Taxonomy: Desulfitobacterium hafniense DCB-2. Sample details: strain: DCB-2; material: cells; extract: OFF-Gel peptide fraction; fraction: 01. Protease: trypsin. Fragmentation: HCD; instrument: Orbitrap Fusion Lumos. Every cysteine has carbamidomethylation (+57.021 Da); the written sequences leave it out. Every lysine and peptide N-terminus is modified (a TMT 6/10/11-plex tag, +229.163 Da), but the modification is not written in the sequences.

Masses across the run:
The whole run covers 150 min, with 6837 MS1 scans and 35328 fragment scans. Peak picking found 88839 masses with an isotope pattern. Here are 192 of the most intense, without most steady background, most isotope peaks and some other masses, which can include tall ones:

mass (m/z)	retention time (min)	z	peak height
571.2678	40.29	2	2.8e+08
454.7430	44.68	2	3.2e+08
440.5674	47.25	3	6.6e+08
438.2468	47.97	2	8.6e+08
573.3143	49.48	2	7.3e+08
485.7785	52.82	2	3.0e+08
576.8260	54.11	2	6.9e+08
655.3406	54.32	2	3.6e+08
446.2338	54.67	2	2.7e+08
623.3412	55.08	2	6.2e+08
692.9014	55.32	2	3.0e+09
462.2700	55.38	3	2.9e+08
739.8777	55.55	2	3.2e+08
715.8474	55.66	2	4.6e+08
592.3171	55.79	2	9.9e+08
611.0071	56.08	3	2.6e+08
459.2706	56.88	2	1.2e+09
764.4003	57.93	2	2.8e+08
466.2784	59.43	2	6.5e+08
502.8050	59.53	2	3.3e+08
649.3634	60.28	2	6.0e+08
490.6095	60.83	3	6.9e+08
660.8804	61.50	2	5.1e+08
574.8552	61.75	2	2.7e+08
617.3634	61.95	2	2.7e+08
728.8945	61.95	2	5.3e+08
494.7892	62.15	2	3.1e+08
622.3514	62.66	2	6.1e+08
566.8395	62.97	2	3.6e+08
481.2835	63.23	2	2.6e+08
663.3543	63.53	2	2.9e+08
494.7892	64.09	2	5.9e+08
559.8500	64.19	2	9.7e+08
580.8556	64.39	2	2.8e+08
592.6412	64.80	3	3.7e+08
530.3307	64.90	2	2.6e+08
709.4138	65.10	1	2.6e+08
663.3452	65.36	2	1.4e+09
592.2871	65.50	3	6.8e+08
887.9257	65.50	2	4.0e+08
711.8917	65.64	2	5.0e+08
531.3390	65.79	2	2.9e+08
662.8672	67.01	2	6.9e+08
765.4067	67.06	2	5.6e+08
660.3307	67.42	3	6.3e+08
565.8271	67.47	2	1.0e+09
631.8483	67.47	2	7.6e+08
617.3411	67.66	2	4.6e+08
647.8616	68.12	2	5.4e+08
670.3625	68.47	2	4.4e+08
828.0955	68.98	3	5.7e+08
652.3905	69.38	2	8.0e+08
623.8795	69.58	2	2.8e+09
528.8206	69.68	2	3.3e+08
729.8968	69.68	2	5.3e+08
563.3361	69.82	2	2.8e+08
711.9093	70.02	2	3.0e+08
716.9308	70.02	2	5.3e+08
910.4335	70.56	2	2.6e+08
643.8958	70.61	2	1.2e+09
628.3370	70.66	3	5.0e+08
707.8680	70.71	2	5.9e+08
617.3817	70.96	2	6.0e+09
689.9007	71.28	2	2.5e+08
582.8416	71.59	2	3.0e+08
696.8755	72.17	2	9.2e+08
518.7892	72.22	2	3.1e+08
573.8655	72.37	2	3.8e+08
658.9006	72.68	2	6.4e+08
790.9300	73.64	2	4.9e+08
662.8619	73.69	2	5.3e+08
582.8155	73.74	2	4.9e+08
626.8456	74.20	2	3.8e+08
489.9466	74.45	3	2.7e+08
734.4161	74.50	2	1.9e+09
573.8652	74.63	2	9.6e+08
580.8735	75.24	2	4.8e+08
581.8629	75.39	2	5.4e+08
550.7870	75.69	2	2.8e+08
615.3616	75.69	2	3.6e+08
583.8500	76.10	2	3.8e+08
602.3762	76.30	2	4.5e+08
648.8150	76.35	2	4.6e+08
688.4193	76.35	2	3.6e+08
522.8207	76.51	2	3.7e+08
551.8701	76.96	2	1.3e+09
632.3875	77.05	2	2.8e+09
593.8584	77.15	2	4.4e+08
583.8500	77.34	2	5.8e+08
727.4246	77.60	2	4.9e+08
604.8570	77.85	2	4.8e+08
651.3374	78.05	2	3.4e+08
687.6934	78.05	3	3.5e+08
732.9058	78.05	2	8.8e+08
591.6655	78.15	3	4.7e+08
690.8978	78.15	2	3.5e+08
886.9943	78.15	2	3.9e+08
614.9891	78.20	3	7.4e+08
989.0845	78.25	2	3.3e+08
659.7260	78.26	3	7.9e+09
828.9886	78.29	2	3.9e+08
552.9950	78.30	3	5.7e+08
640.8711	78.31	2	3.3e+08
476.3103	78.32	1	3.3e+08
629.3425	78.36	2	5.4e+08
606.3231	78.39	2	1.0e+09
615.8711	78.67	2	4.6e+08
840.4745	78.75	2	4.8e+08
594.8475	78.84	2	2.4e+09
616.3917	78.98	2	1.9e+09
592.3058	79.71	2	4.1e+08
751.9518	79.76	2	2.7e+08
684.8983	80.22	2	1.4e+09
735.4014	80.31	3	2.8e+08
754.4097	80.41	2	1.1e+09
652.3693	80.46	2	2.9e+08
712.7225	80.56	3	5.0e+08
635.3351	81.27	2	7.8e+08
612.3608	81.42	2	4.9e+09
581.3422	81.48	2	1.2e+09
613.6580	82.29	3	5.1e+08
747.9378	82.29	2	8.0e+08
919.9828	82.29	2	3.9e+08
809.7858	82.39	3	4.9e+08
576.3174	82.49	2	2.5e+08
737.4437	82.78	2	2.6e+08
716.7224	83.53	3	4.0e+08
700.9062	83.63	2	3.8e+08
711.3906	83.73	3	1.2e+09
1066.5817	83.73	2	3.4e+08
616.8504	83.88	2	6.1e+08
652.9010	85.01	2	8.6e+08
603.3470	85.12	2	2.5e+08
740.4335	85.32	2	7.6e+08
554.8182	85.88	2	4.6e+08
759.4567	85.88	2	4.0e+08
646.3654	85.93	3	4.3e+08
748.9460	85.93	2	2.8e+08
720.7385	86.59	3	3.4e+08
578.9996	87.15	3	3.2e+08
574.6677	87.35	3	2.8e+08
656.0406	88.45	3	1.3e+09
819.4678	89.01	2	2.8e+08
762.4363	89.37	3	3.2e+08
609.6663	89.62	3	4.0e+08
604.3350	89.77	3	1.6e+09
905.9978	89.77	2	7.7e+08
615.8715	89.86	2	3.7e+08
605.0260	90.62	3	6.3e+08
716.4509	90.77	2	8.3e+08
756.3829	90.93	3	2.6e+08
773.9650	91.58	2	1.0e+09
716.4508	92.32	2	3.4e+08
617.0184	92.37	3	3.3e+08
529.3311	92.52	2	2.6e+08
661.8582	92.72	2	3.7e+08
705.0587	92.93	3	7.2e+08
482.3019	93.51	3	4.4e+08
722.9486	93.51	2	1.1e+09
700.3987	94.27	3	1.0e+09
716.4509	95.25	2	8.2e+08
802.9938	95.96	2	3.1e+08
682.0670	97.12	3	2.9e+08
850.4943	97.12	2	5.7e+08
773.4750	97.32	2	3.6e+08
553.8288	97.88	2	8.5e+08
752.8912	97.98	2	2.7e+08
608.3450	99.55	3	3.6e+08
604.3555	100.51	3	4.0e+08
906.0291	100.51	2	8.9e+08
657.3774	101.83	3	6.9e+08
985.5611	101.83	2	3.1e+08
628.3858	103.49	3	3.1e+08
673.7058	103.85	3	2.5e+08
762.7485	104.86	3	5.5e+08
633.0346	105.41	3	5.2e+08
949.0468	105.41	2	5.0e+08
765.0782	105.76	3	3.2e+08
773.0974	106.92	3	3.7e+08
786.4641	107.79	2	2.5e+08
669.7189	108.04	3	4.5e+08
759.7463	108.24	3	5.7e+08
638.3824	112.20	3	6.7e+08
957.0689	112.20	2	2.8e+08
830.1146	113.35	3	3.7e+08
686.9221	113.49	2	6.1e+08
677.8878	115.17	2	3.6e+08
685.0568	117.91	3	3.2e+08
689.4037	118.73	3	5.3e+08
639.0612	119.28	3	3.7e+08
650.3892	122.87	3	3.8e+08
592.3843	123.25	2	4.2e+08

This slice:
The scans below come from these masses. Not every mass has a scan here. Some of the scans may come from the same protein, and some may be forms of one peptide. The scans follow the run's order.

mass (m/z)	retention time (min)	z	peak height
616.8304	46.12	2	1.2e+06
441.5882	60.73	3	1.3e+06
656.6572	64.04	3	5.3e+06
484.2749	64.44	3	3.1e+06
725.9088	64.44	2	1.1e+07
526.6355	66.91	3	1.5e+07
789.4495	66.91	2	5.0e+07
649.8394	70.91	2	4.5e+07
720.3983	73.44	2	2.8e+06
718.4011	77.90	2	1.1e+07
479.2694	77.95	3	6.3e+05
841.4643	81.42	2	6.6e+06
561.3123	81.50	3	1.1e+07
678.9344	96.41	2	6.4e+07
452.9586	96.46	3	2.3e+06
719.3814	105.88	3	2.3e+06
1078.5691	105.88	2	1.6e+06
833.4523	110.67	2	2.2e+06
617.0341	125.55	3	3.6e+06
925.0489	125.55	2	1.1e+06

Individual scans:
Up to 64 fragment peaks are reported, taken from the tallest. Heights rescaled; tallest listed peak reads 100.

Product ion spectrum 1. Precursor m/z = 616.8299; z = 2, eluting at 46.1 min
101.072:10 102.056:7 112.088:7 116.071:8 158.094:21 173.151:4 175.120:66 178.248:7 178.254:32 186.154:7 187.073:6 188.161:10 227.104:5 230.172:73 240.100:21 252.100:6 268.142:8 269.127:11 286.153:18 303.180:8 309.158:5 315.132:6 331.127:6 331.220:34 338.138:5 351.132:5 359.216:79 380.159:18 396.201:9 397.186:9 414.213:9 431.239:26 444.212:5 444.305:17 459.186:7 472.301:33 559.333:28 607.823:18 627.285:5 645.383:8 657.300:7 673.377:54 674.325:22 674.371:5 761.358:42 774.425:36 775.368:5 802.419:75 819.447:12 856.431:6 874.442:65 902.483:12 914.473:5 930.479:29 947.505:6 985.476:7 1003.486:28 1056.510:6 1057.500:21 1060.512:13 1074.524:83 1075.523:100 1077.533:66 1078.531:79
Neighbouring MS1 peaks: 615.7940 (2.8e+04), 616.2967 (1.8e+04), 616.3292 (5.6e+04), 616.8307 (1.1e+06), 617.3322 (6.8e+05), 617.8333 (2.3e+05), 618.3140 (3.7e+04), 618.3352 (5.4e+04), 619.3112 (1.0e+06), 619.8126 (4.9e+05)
Peak annotations: 175.120 = y1+ +R; 303.180 = y2+ +Q; 431.239 = y3+ +Q; 309.158 = y5++ +GE; 674.325 = y6+ +G; 761.358 = y7+ +S; 874.442 = y8+ +L; 359.216 = b1+ +E; 472.301 = b2+ +L; 559.333 = b3+ +S; 673.377 = b5+ +GG; 802.419 = b6+ +E; 930.479 = b7+ +Q; 158.094 = y1-NH3+; 286.153 = y2-NH3+; 414.213 = y3-NH3+; 657.300 = y6-NH3+; 856.431 = y8-H2O+; 331.220 = a1+; 444.305 = a2+; 645.383 = a5+; 774.425 = a6+; 902.483 = a7+; 607.823 = precursor-H2O++; 187.073 = int. GE; 315.132 = int. GEQ; 331.127 = int. SGGE; 101.072 = imm. Q; 102.056 = imm. E; 112.088 = imm. R-NH3; 230.172 = intact tag
Candidate peptides:
  ELSGGEQQR [0.99]
Source protein: Cell division ATP-binding protein FtsE (ftsE, B8FYY5)

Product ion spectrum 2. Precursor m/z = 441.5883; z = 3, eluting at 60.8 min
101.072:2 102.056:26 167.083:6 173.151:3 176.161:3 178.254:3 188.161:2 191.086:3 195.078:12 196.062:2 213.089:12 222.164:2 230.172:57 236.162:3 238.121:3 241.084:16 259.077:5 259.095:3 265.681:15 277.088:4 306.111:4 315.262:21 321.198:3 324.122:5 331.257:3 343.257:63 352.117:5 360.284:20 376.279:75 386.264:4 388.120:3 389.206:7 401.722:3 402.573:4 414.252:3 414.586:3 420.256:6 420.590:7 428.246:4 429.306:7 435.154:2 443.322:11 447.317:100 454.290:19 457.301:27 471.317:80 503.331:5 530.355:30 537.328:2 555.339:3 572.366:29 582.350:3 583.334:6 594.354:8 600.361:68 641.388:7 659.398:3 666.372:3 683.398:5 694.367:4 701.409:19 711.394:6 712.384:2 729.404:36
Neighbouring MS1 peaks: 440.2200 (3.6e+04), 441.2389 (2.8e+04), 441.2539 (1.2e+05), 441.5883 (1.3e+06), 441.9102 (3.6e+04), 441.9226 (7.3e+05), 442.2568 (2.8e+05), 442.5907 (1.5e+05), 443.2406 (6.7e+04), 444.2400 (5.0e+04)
Peak annotations: 376.279 = y1+ +K; 447.317 = y2+ +A; 594.354 = y3+ +M[Oxidation]; 343.257 = b1+ +L; 471.317 = b2+ +Q; 600.361 = b3+ +E; 729.404 = b4+ +E; 429.306 = y2-H2O+; 530.355 = y3-CH4SO+; 659.398 = y4-CH4SO+; 454.290 = b2-NH3+; 582.350 = b3-H2O+; 583.334 = b3-NH3+; 711.394 = b4-H2O+; 712.384 = b4-NH3+; 315.262 = a1+; 443.322 = a2+; 572.366 = a3+; 701.409 = a4+; 420.256 = precursor-CH4SO+++; 241.084 = int. EE-H2O; 259.077 = int. EM[Oxidation]-H2O; 259.095 = int. EE; 277.088 = int. EM[Oxidation]; 101.072 = imm. Q; 102.056 = imm. E; 230.172 = intact tag; 420.590 = precursor-CH4SO+++ isotope
Candidate peptides:
  LQEEM[Oxidation]AK [0.99]
Source protein: Nucleoid-associated protein Dhaf_0051 (Dhaf_0051, B8FY15)

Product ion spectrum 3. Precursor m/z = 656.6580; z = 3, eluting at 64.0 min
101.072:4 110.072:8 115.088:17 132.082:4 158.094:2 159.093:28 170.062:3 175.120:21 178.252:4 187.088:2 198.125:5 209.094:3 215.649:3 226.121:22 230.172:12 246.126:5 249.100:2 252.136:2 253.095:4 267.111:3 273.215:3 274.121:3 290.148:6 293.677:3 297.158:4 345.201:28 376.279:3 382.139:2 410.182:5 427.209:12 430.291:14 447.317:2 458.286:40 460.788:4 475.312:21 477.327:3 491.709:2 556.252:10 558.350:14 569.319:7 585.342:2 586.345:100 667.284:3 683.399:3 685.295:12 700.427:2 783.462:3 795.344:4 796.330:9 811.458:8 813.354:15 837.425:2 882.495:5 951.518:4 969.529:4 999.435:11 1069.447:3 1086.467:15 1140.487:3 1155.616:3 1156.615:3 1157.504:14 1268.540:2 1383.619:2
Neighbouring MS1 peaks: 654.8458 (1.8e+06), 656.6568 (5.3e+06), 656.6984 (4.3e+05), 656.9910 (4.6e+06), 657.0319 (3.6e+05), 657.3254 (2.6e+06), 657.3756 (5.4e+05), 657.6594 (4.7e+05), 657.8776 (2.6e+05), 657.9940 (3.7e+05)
Peak annotations: 175.120 = y1+ +R; 290.148 = y2+ +D; 427.209 = y3+ +H; 556.252 = y4+ +E; 685.295 = y5+ +E; 813.354 = y6+ +Q; 999.435 = y7+ +W; 1086.467 = y8+ +S; 1157.504 = y9+ +A; 345.201 = b1+ +D; 458.286 = b2+ +I; 586.345 = b3+ +Q; 683.399 = b4+ +P; 811.458 = b5+ +Q; 882.495 = b6+ +A; 969.529 = b7+ +S; 1155.616 = b8+ +W; 158.094 = y1-NH3+; 410.182 = y3-NH3+; 667.284 = y5-H2O+; 795.344 = y6-H2O+; 796.330 = y6-NH3+; 491.709 = y7-NH3++; 1069.447 = y8-NH3+; 1140.487 = y9-NH3+; 1268.540 = y10-NH3+; 569.319 = b3-NH3+; 951.518 = b7-H2O+; 430.291 = a2+; 558.350 = a3+; 783.462 = a5+; 198.125 = int. QP-CO; 226.121 = int. QP; 246.126 = int. SW-CO; 249.100 = int. EH-H2O; 253.095 = int. HD; 267.111 = int. EH; 274.121 = int. SW; 297.158 = int. PQA; 382.139 = int. EHD; 101.072 = imm. Q; 110.072 = imm. H; 159.093 = imm. W; 230.172 = intact tag; 1156.615 = b8+ isotope
Candidate peptides:
  DIQPQASWQEEHDR [0.99]
Source protein: Single-stranded-DNA-specific exonuclease RecJ (Dhaf_3611, B8FQU1)

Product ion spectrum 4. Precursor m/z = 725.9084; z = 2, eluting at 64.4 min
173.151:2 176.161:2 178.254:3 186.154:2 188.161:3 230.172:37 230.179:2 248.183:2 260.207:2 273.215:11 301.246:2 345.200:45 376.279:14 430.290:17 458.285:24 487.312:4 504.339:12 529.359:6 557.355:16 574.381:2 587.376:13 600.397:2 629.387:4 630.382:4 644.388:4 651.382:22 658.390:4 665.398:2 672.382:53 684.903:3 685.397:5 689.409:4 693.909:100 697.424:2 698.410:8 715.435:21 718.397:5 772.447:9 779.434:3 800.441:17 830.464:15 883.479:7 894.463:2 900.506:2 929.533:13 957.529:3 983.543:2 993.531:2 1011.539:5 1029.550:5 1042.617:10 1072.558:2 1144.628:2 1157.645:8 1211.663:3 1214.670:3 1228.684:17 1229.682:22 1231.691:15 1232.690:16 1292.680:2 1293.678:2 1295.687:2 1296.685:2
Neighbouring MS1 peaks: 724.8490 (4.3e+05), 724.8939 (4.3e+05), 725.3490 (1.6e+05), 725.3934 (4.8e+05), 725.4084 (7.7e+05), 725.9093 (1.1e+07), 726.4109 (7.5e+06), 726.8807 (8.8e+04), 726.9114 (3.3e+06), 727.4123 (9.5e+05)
Peak annotations: 376.279 = y1+ +K; 504.339 = y2+ +Q; 779.434 = y4+ +QM[Oxidation]; 894.463 = y5+ +D; 993.531 = y6+ +V; 345.200 = b1+ +D; 458.285 = b2+ +I; 557.355 = b3+ +V; 672.382 = b4+ +D; 800.441 = b5+ +Q; 487.312 = y2-NH3+; 587.376 = y3-CH4SO+; 715.435 = y4-CH4SO+; 830.464 = y5-CH4SO+; 929.533 = y6-CH4SO+; 1042.617 = y7-CH4SO+; 883.479 = b6-CH4SO+; 1011.539 = b7-CH4SO+; 430.290 = a2+; 529.359 = a3+; 644.388 = a4+; 772.447 = a5+; 693.909 = precursor-CH4SO++; 230.172 = intact tag
Candidate peptides:
  DIVDQM[Oxidation]QK [0.99]
Source protein: Cell division ATP-binding protein FtsE (ftsE, B8FYY5)

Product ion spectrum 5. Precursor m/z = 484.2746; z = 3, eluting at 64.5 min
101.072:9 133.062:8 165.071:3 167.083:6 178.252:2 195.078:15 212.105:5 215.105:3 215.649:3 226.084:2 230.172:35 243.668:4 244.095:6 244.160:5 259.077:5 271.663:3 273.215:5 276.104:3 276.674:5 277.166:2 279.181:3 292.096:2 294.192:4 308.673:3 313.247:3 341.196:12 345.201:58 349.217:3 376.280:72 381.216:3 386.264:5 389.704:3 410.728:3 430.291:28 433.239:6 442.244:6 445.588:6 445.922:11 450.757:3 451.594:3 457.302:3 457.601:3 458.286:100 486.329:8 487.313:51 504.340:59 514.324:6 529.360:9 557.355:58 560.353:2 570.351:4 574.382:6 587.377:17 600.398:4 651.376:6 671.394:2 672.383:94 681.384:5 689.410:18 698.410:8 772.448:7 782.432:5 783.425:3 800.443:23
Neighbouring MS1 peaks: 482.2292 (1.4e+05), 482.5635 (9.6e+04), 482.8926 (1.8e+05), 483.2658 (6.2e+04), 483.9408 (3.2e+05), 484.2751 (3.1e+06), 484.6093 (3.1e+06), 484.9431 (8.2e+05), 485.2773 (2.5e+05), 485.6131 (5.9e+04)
The same neutral mass as scan 4, at another charge and at about the same time. The peaks in common include that scan's b1+, b2+, b3+, b4+, b5+, y1+ and y2+.
Peak annotations: 376.280 = y1+ +K; 504.340 = y2+ +Q; 651.376 = y3+ +M[Oxidation]; 345.201 = b1+ +D; 458.286 = b2+ +I; 557.355 = b3+ +V; 672.383 = b4+ +D; 800.443 = b5+ +Q; 486.329 = y2-H2O+; 487.313 = y2-NH3+; 244.160 = y2-NH3++; 587.377 = y3-CH4SO+; 782.432 = b5-H2O+; 430.291 = a2+; 529.360 = a3+; 772.448 = a5+; 215.105 = int. VD; 244.095 = int. DQ; 276.104 = int. QM[Oxidation]; 101.072 = imm. Q; 230.172 = intact tag
Candidate peptides:
  DIVDQM[Oxidation]QK [0.99]
Source protein: Cell division ATP-binding protein FtsE (ftsE, B8FYY5)

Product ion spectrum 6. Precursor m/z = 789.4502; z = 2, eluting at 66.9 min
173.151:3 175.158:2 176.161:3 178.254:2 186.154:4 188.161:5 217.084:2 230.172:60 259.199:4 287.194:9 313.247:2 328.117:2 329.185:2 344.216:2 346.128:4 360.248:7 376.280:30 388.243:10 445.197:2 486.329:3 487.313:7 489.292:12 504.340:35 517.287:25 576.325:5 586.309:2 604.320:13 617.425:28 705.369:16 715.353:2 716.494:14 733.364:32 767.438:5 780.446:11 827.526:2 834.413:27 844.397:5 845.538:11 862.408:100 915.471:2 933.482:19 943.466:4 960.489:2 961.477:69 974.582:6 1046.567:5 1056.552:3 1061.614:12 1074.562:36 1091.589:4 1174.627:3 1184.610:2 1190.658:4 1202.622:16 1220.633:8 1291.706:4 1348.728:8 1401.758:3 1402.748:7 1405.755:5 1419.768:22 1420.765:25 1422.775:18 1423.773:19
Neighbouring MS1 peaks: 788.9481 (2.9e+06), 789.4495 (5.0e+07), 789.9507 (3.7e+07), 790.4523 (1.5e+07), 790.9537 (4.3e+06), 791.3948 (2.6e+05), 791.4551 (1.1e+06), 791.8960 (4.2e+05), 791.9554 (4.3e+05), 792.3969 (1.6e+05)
Peak annotations: 376.280 = y1+ +K; 504.340 = y2+ +Q; 617.425 = y3+ +I; 716.494 = y4+ +V; 845.538 = y5+ +E; 974.582 = y6+ +E; 1061.614 = y7+ +S; 1190.658 = y8+ +E; 1291.706 = y9+ +T; 287.194 = b1+ +G; 388.243 = b2+ +T; 517.287 = b3+ +E; 604.320 = b4+ +S; 733.364 = b5+ +E; 862.408 = b6+ +E; 961.477 = b7+ +V; 1074.562 = b8+ +I; 1202.622 = b9+ +Q; 486.329 = y2-H2O+; 487.313 = y2-NH3+; 827.526 = y5-H2O+; 586.309 = b4-H2O+; 715.353 = b5-H2O+; 844.397 = b6-H2O+; 943.466 = b7-H2O+; 1056.552 = b8-H2O+; 1184.610 = b9-H2O+; 259.199 = a1+; 360.248 = a2+; 489.292 = a3+; 576.325 = a4+; 705.369 = a5+; 834.413 = a6+; 933.482 = a7+; 1046.567 = a8+; 1174.627 = a9+; 780.446 = precursor-H2O++; 217.084 = int. ES; 328.117 = int. ESE-H2O; 346.128 = int. ESE; 445.197 = int. SEEV; 230.172 = intact tag
Candidate peptides:
  GTESEEVIQK [0.99]
Source protein: Guanylate kinase (gmk, Q24TX4)

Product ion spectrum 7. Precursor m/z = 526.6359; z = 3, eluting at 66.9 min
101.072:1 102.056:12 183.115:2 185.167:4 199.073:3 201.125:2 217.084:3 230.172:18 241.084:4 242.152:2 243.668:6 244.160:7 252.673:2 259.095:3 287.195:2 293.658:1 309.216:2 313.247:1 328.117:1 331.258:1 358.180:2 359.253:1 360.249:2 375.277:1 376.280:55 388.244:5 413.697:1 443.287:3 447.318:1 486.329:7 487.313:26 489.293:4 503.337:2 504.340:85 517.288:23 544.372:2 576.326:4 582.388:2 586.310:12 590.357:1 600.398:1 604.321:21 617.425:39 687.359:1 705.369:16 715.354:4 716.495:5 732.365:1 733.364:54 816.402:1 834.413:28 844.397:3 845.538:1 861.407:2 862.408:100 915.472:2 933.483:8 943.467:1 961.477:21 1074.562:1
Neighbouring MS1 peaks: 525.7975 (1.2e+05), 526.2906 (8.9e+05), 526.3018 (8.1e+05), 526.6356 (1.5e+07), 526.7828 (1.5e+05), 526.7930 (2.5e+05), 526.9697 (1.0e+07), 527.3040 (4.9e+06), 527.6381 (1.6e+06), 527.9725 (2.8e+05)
The same neutral mass as scan 6, at another charge and at about the same time. The peaks in common include scan 6's b6+, b7+, b8+, y1+, y2+, y3+, y4+ and y5+.
Peak annotations: 376.280 = y1+ +K; 504.340 = y2+ +Q; 252.673 = y2++; 617.425 = y3+ +I; 309.216 = y3++; 716.495 = y4+ +V; 845.538 = y5+ +E; 287.195 = b1+ +G; 388.244 = b2+ +T; 517.288 = b3+ +E; 604.321 = b4+ +S; 733.364 = b5+ +E; 862.408 = b6+ +E; 961.477 = b7+ +V; 1074.562 = b8+ +I; 359.253 = y1-NH3+; 486.329 = y2-H2O+; 487.313 = y2-NH3+; 244.160 = y2-NH3++; 600.398 = y3-NH3+; 586.310 = b4-H2O+; 715.354 = b5-H2O+; 844.397 = b6-H2O+; 943.467 = b7-H2O+; 360.249 = a2+; 489.293 = a3+; 576.326 = a4+; 705.369 = a5+; 834.413 = a6+; 933.483 = a7+; 199.073 = int. ES-H2O; 217.084 = int. ES; 241.084 = int. EE-H2O; 242.152 = int. IQ; 259.095 = int. EE; 101.072 = imm. Q; 102.056 = imm. E; 230.172 = intact tag
Candidate peptides:
  GTESEEVIQK [0.99]
Source protein: Guanylate kinase (gmk, Q24TX4)

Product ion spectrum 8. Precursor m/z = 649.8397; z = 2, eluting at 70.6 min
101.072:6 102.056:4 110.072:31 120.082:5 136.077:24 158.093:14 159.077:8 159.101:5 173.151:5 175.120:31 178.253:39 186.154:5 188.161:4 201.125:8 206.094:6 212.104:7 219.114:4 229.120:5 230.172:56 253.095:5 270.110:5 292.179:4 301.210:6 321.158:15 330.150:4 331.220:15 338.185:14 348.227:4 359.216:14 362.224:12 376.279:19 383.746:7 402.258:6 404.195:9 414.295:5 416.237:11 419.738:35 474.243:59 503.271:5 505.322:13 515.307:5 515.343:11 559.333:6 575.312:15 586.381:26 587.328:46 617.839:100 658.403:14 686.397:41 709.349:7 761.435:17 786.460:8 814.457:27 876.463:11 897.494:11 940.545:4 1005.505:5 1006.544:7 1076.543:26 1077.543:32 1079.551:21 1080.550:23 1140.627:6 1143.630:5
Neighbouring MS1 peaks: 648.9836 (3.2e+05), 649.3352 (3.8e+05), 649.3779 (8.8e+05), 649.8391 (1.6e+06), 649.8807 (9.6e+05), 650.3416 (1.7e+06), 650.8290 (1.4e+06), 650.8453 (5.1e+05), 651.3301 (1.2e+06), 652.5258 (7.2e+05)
Peak annotations: 175.120 = y1+ +R; 338.185 = y2+ +Y; 359.216 = b1+ +E; 474.243 = b2+ +D; 587.328 = b3+ +L; 686.397 = b4+ +V; 814.457 = b5+ +Q; 158.093 = y1-NH3+; 321.158 = y2-NH3+; 761.435 = y6-CH4SO+; 876.463 = y7-CH4SO+; 897.494 = b6-CH4SO+; 331.220 = a1+; 559.333 = a3+; 658.403 = a4+; 786.460 = a5+; 617.839 = precursor-CH4SO++; 101.072 = imm. Q; 102.056 = imm. E; 136.077 = imm. Y; 230.172 = intact tag
Candidate peptides:
  EDLVQM[Oxidation]YR [0.99]
Source protein: Single-stranded-DNA-specific exonuclease RecJ (Dhaf_3611, B8FQU1)

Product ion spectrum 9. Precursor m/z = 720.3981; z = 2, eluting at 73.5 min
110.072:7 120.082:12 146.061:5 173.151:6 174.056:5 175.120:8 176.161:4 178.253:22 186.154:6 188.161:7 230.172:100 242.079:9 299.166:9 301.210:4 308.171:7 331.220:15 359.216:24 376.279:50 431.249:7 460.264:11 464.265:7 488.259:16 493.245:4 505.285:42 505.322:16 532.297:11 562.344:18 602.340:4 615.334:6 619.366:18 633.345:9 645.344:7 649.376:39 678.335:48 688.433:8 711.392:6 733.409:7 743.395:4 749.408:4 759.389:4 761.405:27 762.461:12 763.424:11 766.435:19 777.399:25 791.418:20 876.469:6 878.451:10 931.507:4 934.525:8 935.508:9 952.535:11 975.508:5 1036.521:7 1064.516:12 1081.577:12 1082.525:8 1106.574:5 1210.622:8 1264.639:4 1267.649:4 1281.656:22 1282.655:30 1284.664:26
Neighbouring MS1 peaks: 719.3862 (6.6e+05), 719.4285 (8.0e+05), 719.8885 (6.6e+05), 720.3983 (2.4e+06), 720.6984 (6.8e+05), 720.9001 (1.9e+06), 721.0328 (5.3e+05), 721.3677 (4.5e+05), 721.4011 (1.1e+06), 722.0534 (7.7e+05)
Peak annotations: 376.279 = y1+ +K; 505.322 = y2+ +E; 562.344 = y3+ +G; 649.376 = y4+ +S; 762.461 = y5+ +I; 952.535 = y6+ +W[Trp->Kynurenin]; 1081.577 = y7+ +E; 359.216 = b1+ +E; 488.259 = b2+ +E; 678.335 = b3+ +W[Trp->Kynurenin]; 791.418 = b4+ +I; 878.451 = b5+ +S; 1064.516 = b7+ +GE; 934.525 = y6-H2O+; 935.508 = y6-NH3+; 331.220 = a1+; 460.264 = a2+; 763.424 = a4+; 1036.521 = a7+; 711.392 = precursor-H2O++; 230.172 = intact tag
Candidate peptides:
  EEW[Trp->Kynurenin]ISGEK [0.90]
Source protein: Uncharacterized protein (Dhaf_3347, B8G2L5)

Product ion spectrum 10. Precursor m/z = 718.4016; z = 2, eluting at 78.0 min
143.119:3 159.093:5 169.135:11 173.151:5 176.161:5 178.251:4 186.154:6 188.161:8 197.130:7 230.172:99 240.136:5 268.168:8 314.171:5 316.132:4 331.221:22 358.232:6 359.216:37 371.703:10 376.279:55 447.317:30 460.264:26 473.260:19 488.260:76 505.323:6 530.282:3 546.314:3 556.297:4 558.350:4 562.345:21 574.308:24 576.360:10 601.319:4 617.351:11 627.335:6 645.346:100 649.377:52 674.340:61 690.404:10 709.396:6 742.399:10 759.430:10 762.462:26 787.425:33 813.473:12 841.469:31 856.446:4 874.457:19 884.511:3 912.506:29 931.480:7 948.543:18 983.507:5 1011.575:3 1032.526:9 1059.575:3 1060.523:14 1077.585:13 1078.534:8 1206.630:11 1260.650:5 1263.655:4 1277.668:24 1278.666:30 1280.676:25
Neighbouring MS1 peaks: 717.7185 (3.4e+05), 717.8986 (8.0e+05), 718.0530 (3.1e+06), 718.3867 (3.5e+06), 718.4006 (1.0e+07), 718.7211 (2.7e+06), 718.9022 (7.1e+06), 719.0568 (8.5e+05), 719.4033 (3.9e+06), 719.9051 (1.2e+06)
Compared with scan 9, the neutral mass is about 3.99 Da lighter. Recurring here: that scan's b1+, b2+, y1+, y2+, y3+, y4+ and y5+. Moved by the same mass: that scan's b3+ to 674.340, b4+ to 787.425, b5+ to 874.457, b7+ to 1060.523, y6+ to 948.543.
Peak annotations: 376.279 = y1+ +K; 505.323 = y2+ +E; 562.345 = y3+ +G; 649.377 = y4+ +S; 762.462 = y5+ +I; 948.543 = y6+ +W; 1077.585 = y7+ +E; 359.216 = b1+ +E; 488.260 = b2+ +E; 674.340 = b3+ +W; 787.425 = b4+ +I; 874.457 = b5+ +S; 931.480 = b6+ +G; 1060.523 = b7+ +E; 1059.575 = y7-H2O+; 856.446 = b5-H2O+; 331.221 = a1+; 460.264 = a2+; 759.430 = a4+; 1032.526 = a7+; 709.396 = precursor-H2O++; 316.132 = int. EW; 159.093 = imm. W; 230.172 = intact tag
Candidate peptides:
  EEWISGEK [0.99]
Source protein: Uncharacterized protein (Dhaf_3347, B8G2L5)

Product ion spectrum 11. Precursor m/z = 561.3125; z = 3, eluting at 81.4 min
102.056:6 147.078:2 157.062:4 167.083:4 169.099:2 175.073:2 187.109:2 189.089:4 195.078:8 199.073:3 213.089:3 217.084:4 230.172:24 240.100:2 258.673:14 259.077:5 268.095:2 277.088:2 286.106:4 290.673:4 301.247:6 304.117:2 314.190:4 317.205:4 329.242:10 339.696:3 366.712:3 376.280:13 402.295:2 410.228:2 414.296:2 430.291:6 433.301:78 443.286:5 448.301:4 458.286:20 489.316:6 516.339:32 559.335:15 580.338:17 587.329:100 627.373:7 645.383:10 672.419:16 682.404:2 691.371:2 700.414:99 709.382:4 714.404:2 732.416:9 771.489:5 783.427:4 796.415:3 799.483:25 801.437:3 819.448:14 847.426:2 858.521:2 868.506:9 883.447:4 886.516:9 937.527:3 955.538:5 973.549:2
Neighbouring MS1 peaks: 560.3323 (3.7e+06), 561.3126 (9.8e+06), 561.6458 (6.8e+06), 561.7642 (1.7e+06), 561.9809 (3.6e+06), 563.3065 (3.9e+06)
Peak annotations: 376.280 = y1+ +K; 433.301 = y2+ +G; 580.338 = y3+ +M[Oxidation]; 290.673 = y3++; 709.382 = y4+ +E; 796.415 = y5+ +S; 883.447 = y6+ +S; 329.242 = b1+ +V; 458.286 = b2+ +E; 587.329 = b3+ +E; 700.414 = b4+ +L; 799.483 = b5+ +V; 886.516 = b6+ +S; 973.549 = b7+ +S; 516.339 = y3-CH4SO+; 258.673 = y3-CH4SO++; 645.383 = y4-CH4SO+; 691.371 = y4-H2O+; 732.416 = y5-CH4SO+; 819.448 = y6-CH4SO+; 682.404 = b4-H2O+; 868.506 = b6-H2O+; 955.538 = b7-H2O+; 301.247 = a1+; 430.291 = a2+; 559.335 = a3+; 672.419 = a4+; 771.489 = a5+; 858.521 = a6+; 147.078 = int. SS-CO; 157.062 = int. SS-H2O; 169.099 = int. VS-H2O; 175.073 = int. SS; 187.109 = int. VS; 189.089 = int. SE-CO; 199.073 = int. SE-H2O; 217.084 = int. SE; 259.077 = int. EM[Oxidation]-H2O; 277.088 = int. EM[Oxidation]; 286.106 = int. SSE-H2O; 304.117 = int. SSE; 102.056 = imm. E; 230.172 = intact tag
Candidate peptides:
  VEELVSSEM[Oxidation]GK [0.99]
Source protein: Nucleoid-associated protein Dhaf_0051 (Dhaf_0051, B8FY15)

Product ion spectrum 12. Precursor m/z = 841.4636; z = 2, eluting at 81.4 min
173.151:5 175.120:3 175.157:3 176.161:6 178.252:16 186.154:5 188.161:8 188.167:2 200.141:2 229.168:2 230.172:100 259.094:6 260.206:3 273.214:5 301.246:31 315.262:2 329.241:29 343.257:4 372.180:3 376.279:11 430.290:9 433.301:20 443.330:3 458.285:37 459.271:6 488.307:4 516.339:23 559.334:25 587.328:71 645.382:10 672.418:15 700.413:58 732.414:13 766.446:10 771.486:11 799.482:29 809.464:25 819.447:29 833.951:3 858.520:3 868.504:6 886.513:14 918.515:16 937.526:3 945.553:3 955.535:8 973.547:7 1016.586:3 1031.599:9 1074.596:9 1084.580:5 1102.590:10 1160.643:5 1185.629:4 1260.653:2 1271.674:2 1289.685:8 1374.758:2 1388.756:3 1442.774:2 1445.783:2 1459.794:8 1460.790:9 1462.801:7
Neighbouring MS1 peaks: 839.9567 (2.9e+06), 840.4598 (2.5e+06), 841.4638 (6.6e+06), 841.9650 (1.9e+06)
Same neutral mass as scan 11, at another charge and at about the same time. Shared peaks include scan 11's b2+, b3+, b4+, b5+, b6+, b7+, y1+ and y2+.
Peak annotations: 376.279 = y1+ +K; 433.301 = y2+ +G; 329.241 = b1+ +V; 458.285 = b2+ +E; 587.328 = b3+ +E; 700.413 = b4+ +L; 799.482 = b5+ +V; 886.513 = b6+ +S; 973.547 = b7+ +S; 1102.590 = b8+ +E; 516.339 = y3-CH4SO+; 645.382 = y4-CH4SO+; 732.414 = y5-CH4SO+; 819.447 = y6-CH4SO+; 918.515 = y7-CH4SO+; 1031.599 = y8-CH4SO+; 1160.643 = y9-CH4SO+; 1289.685 = y10-CH4SO+; 868.504 = b6-H2O+; 955.535 = b7-H2O+; 1084.580 = b8-H2O+; 1185.629 = b9-CH4SO+; 301.246 = a1+; 430.290 = a2+; 559.334 = a3+; 672.418 = a4+; 771.486 = a5+; 858.520 = a6+; 945.553 = a7+; 1074.596 = a8+; 809.464 = precursor-CH4SO++; 259.094 = int. EE; 372.180 = int. EEL; 230.172 = intact tag
Candidate peptides:
  VEELVSSEM[Oxidation]GK [0.99]
Source protein: Nucleoid-associated protein Dhaf_0051 (Dhaf_0051, B8FY15)

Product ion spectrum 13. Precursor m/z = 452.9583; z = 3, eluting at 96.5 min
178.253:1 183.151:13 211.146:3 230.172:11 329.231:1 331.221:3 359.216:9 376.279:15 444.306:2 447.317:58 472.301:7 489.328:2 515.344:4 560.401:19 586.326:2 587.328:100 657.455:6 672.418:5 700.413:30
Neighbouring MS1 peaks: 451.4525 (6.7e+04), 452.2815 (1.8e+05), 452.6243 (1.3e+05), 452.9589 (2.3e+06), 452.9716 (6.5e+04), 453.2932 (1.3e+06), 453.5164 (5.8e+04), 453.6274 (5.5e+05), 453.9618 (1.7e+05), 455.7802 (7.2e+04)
Peak annotations: 376.279 = y1+ +K; 447.317 = y2+ +A; 657.455 = y4+ +LP; 329.231 = y4++; 359.216 = b1+ +E; 472.301 = b2+ +L; 700.413 = b4+ +LD; 331.221 = a1+; 444.306 = a2+; 672.418 = a4+; 183.151 = int. LP-CO; 211.146 = int. LP; 230.172 = intact tag
Candidate peptides:
  ELLDLPAK [0.85]
  ELLDPLAK [0.10]
The order of two neighbouring residues is in doubt.
Source protein: Protein FixC (DSY3786, Q24QW7)

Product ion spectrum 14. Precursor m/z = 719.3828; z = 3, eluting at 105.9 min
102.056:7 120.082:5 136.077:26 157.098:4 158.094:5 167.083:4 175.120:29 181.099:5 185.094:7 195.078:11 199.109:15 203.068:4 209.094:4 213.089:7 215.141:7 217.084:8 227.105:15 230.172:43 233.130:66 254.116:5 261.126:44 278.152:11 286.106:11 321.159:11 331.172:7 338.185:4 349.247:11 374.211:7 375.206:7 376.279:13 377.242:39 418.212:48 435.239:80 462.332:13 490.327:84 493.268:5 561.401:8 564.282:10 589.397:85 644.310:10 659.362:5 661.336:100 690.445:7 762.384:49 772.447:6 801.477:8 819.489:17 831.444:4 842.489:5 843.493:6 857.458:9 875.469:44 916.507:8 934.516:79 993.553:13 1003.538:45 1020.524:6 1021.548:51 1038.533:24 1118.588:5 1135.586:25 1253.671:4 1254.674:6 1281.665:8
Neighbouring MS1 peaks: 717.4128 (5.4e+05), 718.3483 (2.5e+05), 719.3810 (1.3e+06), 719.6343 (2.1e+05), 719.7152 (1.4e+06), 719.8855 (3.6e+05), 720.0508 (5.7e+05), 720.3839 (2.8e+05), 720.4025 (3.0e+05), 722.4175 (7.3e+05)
Peak annotations: 175.120 = y1+ +R; 338.185 = y2+ +Y; 435.239 = y3+ +P; 564.282 = y4+ +E; 661.336 = y5+ +P; 331.172 = y5++; 762.384 = y6+ +T; 875.469 = y7+ +L; 1038.533 = y8+ +Y; 1135.586 = y9+ +P; 377.242 = b1+ +F; 490.327 = b2+ +L; 589.397 = b3+ +V; 819.489 = b5+ +ET; 934.516 = b6+ +D; 1021.548 = b7+ +S; 1281.665 = b9+ +PY; 158.094 = y1-NH3+; 321.159 = y2-NH3+; 418.212 = y3-NH3+; 644.310 = y5-NH3+; 857.458 = y7-H2O+; 1020.524 = y8-H2O+; 801.477 = b5-H2O+; 916.507 = b6-H2O+; 1003.538 = b7-H2O+; 349.247 = a1+; 462.332 = a2+; 561.401 = a3+; 993.553 = a7+; 1253.671 = a9+; 157.098 = int. SP-CO; 167.083 = int. SP-H2O; 181.099 = int. TP-H2O; 185.094 = int. SP; 199.109 = int. TP; 203.068 = int. DS; 209.094 = int. PE-H2O; 215.141 = int. LT; 217.084 = int. TD; 227.105 = int. PE; 233.130 = int. PY-CO; 261.126 = int. PY; 374.211 = int. PYL; 102.056 = imm. E; 120.082 = imm. F; 136.077 = imm. Y; 230.172 = intact tag; 1254.674 = a9+ isotope
Candidate peptides:
  FLVETDSPYLTPEPYR [0.99]
Source protein: Hydrolase, TatD family (Dhaf_0068, B8FY32)

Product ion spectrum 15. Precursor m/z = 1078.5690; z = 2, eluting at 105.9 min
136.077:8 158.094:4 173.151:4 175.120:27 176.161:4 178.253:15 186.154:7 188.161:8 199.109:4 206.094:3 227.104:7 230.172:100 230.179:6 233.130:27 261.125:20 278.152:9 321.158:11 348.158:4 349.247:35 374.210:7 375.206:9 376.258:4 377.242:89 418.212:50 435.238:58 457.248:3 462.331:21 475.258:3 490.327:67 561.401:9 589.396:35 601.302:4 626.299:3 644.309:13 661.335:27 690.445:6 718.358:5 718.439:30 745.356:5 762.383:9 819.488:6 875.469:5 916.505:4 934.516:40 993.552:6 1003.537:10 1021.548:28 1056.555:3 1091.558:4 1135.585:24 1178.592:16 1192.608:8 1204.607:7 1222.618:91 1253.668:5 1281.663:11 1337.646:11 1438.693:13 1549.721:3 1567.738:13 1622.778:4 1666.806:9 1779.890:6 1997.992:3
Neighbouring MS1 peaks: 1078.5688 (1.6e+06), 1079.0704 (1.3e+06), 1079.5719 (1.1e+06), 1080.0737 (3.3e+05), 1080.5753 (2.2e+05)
The same neutral mass as scan 14, in a different charge state and at about the same time. Shared peaks include scan 14's b7+, b9+, y1+, y3+, y5+, y6+, y7+ and y9+.
Peak annotations: 175.120 = y1+ +R; 435.238 = y3+ +PY; 661.335 = y5+ +PE; 762.383 = y6+ +T; 875.469 = y7+ +L; 1135.585 = y9+ +PY; 1222.618 = y10+ +S; 1337.646 = y11+ +D; 1438.693 = y12+ +T; 1567.738 = y13+ +E; 1666.806 = y14+ +V; 1779.890 = y15+ +L; 377.242 = b1+ +F; 490.327 = b2+ +L; 589.396 = b3+ +V; 718.439 = b4+ +E; 819.488 = b5+ +T; 934.516 = b6+ +D; 1021.548 = b7+ +S; 1281.663 = b9+ +PY; 158.094 = y1-NH3+; 321.158 = y2-NH3+; 418.212 = y3-NH3+; 644.309 = y5-NH3+; 745.356 = y6-NH3+; 1204.607 = y10-H2O+; 1549.721 = y13-H2O+; 916.505 = b6-H2O+; 1003.537 = b7-H2O+; 349.247 = a1+; 462.331 = a2+; 561.401 = a3+; 690.445 = a4+; 993.552 = a7+; 1253.668 = a9+; 199.109 = int. TP; 227.104 = int. PE; 233.130 = int. PY-CO; 261.125 = int. PY; 348.158 = int. SPY; 374.210 = int. PYL; 475.258 = int. PYLT; 136.077 = imm. Y; 230.172 = intact tag
Candidate peptides:
  FLVETDSPYLTPEPYR [0.99]
Source protein: Hydrolase, TatD family (Dhaf_0068, B8FY32)

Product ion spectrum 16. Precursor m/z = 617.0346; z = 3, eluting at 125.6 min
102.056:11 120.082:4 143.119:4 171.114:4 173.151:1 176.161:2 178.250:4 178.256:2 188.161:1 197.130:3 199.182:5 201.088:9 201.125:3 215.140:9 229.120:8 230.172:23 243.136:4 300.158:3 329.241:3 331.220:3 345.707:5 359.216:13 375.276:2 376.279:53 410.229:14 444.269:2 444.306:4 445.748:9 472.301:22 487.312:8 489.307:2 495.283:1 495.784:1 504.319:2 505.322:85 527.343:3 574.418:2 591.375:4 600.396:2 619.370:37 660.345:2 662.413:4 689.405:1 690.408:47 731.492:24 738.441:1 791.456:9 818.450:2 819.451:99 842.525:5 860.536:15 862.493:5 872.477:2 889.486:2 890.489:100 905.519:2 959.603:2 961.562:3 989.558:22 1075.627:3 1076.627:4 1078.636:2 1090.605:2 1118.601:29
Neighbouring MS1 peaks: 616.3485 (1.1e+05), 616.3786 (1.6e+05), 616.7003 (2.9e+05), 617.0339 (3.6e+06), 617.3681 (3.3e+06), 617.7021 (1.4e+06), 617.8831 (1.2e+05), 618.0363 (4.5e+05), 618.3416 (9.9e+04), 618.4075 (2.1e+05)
Peak annotations: 376.279 = y1+ +K; 505.322 = y2+ +E; 731.492 = y4+ +IL; 860.536 = y5+ +E; 959.603 = y6+ +V; 689.405 = y10++; 359.216 = b1+ +E; 472.301 = b2+ +I; 619.370 = b3+ +F; 690.408 = b4+ +A; 819.451 = b5+ +E; 890.489 = b6+ +A; 989.558 = b7+ +V; 1118.601 = b8+ +E; 487.312 = y2-H2O+; 600.396 = y3-H2O+; 842.525 = y5-H2O+; 872.477 = b6-H2O+; 331.220 = a1+; 444.306 = a2+; 591.375 = a3+; 662.413 = a4+; 791.456 = a5+; 862.493 = a6+; 961.562 = a7+; 1090.605 = a8+; 143.119 = int. AV-CO; 171.114 = int. AV; 201.088 = int. AE; 201.125 = int. VE-CO; 215.140 = int. EI-CO; 229.120 = int. VE; 243.136 = int. EI; 300.158 = int. EAV; 102.056 = imm. E; 120.082 = imm. F; 230.172 = intact tag
Candidate peptides:
  EIFAEAVEILEK [0.99]
Source protein: Single-stranded-DNA-specific exonuclease RecJ (Dhaf_3611, B8FQU1)

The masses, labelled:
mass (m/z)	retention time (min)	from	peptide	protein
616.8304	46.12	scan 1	ELSGGEQQR	ftsE
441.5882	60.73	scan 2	LQEEM[Oxidation]AK	Nucleoid-associated protein Dhaf_0051 (B8FY15)
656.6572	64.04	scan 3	DIQPQASWQEEHDR	Single-stranded-DNA-specific exonuclease RecJ (B8FQU1)
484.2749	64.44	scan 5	DIVDQM[Oxidation]QK	ftsE
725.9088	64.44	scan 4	DIVDQM[Oxidation]QK	ftsE
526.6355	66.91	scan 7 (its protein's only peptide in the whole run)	GTESEEVIQK	gmk (rests on one peptide)
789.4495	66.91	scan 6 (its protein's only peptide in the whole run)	GTESEEVIQK	gmk (rests on one peptide)
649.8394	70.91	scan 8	EDLVQM[Oxidation]YR	Single-stranded-DNA-specific exonuclease RecJ (B8FQU1)
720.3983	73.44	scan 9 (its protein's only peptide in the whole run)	EEW[Trp->Kynurenin]ISGEK	Uncharacterized protein (B8G2L5) (rests on one peptide)
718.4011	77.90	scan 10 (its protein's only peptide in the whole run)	EEWISGEK	Uncharacterized protein (B8G2L5) (rests on one peptide)
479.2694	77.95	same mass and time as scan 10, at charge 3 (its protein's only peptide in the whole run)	EEWISGEK	Uncharacterized protein (B8G2L5) (rests on one peptide)
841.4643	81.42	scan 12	VEELVSSEM[Oxidation]GK	Nucleoid-associated protein Dhaf_0051 (B8FY15)
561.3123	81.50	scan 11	VEELVSSEM[Oxidation]GK	Nucleoid-associated protein Dhaf_0051 (B8FY15)
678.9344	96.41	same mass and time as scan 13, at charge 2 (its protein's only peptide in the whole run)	ELLDLPAK	Protein FixC (Q24QW7) (rests on one peptide)
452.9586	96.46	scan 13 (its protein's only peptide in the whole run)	ELLDLPAK	Protein FixC (Q24QW7) (rests on one peptide)
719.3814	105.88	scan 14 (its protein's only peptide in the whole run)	FLVETDSPYLTPEPYR	Hydrolase, TatD family (B8FY32) (rests on one peptide)
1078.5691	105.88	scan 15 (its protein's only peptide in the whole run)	FLVETDSPYLTPEPYR	Hydrolase, TatD family (B8FY32) (rests on one peptide)
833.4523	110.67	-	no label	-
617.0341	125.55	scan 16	EIFAEAVEILEK	Single-stranded-DNA-specific exonuclease RecJ (B8FQU1)
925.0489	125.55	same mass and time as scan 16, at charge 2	EIFAEAVEILEK	Single-stranded-DNA-specific exonuclease RecJ (B8FQU1)

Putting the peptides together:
- Scans 1, 4 and 5: 2 peptides of Cell division ATP-binding protein FtsE (ftsE, B8FYY5). These scans cover residues 137-145 and 198-205 of its 228 residues.
- Scans 2, 11 and 12: 2 peptides of Nucleoid-associated protein Dhaf_0051 (Dhaf_0051, B8FY15). These scans cover residues 21-27 and 89-99 of its 110 residues.
- Scans 3, 8 and 16: 3 peptides of Single-stranded-DNA-specific exonuclease RecJ (Dhaf_3611, B8FQU1). These scans cover residues 337-348, 564-577 and 696-703 of its 801 residues.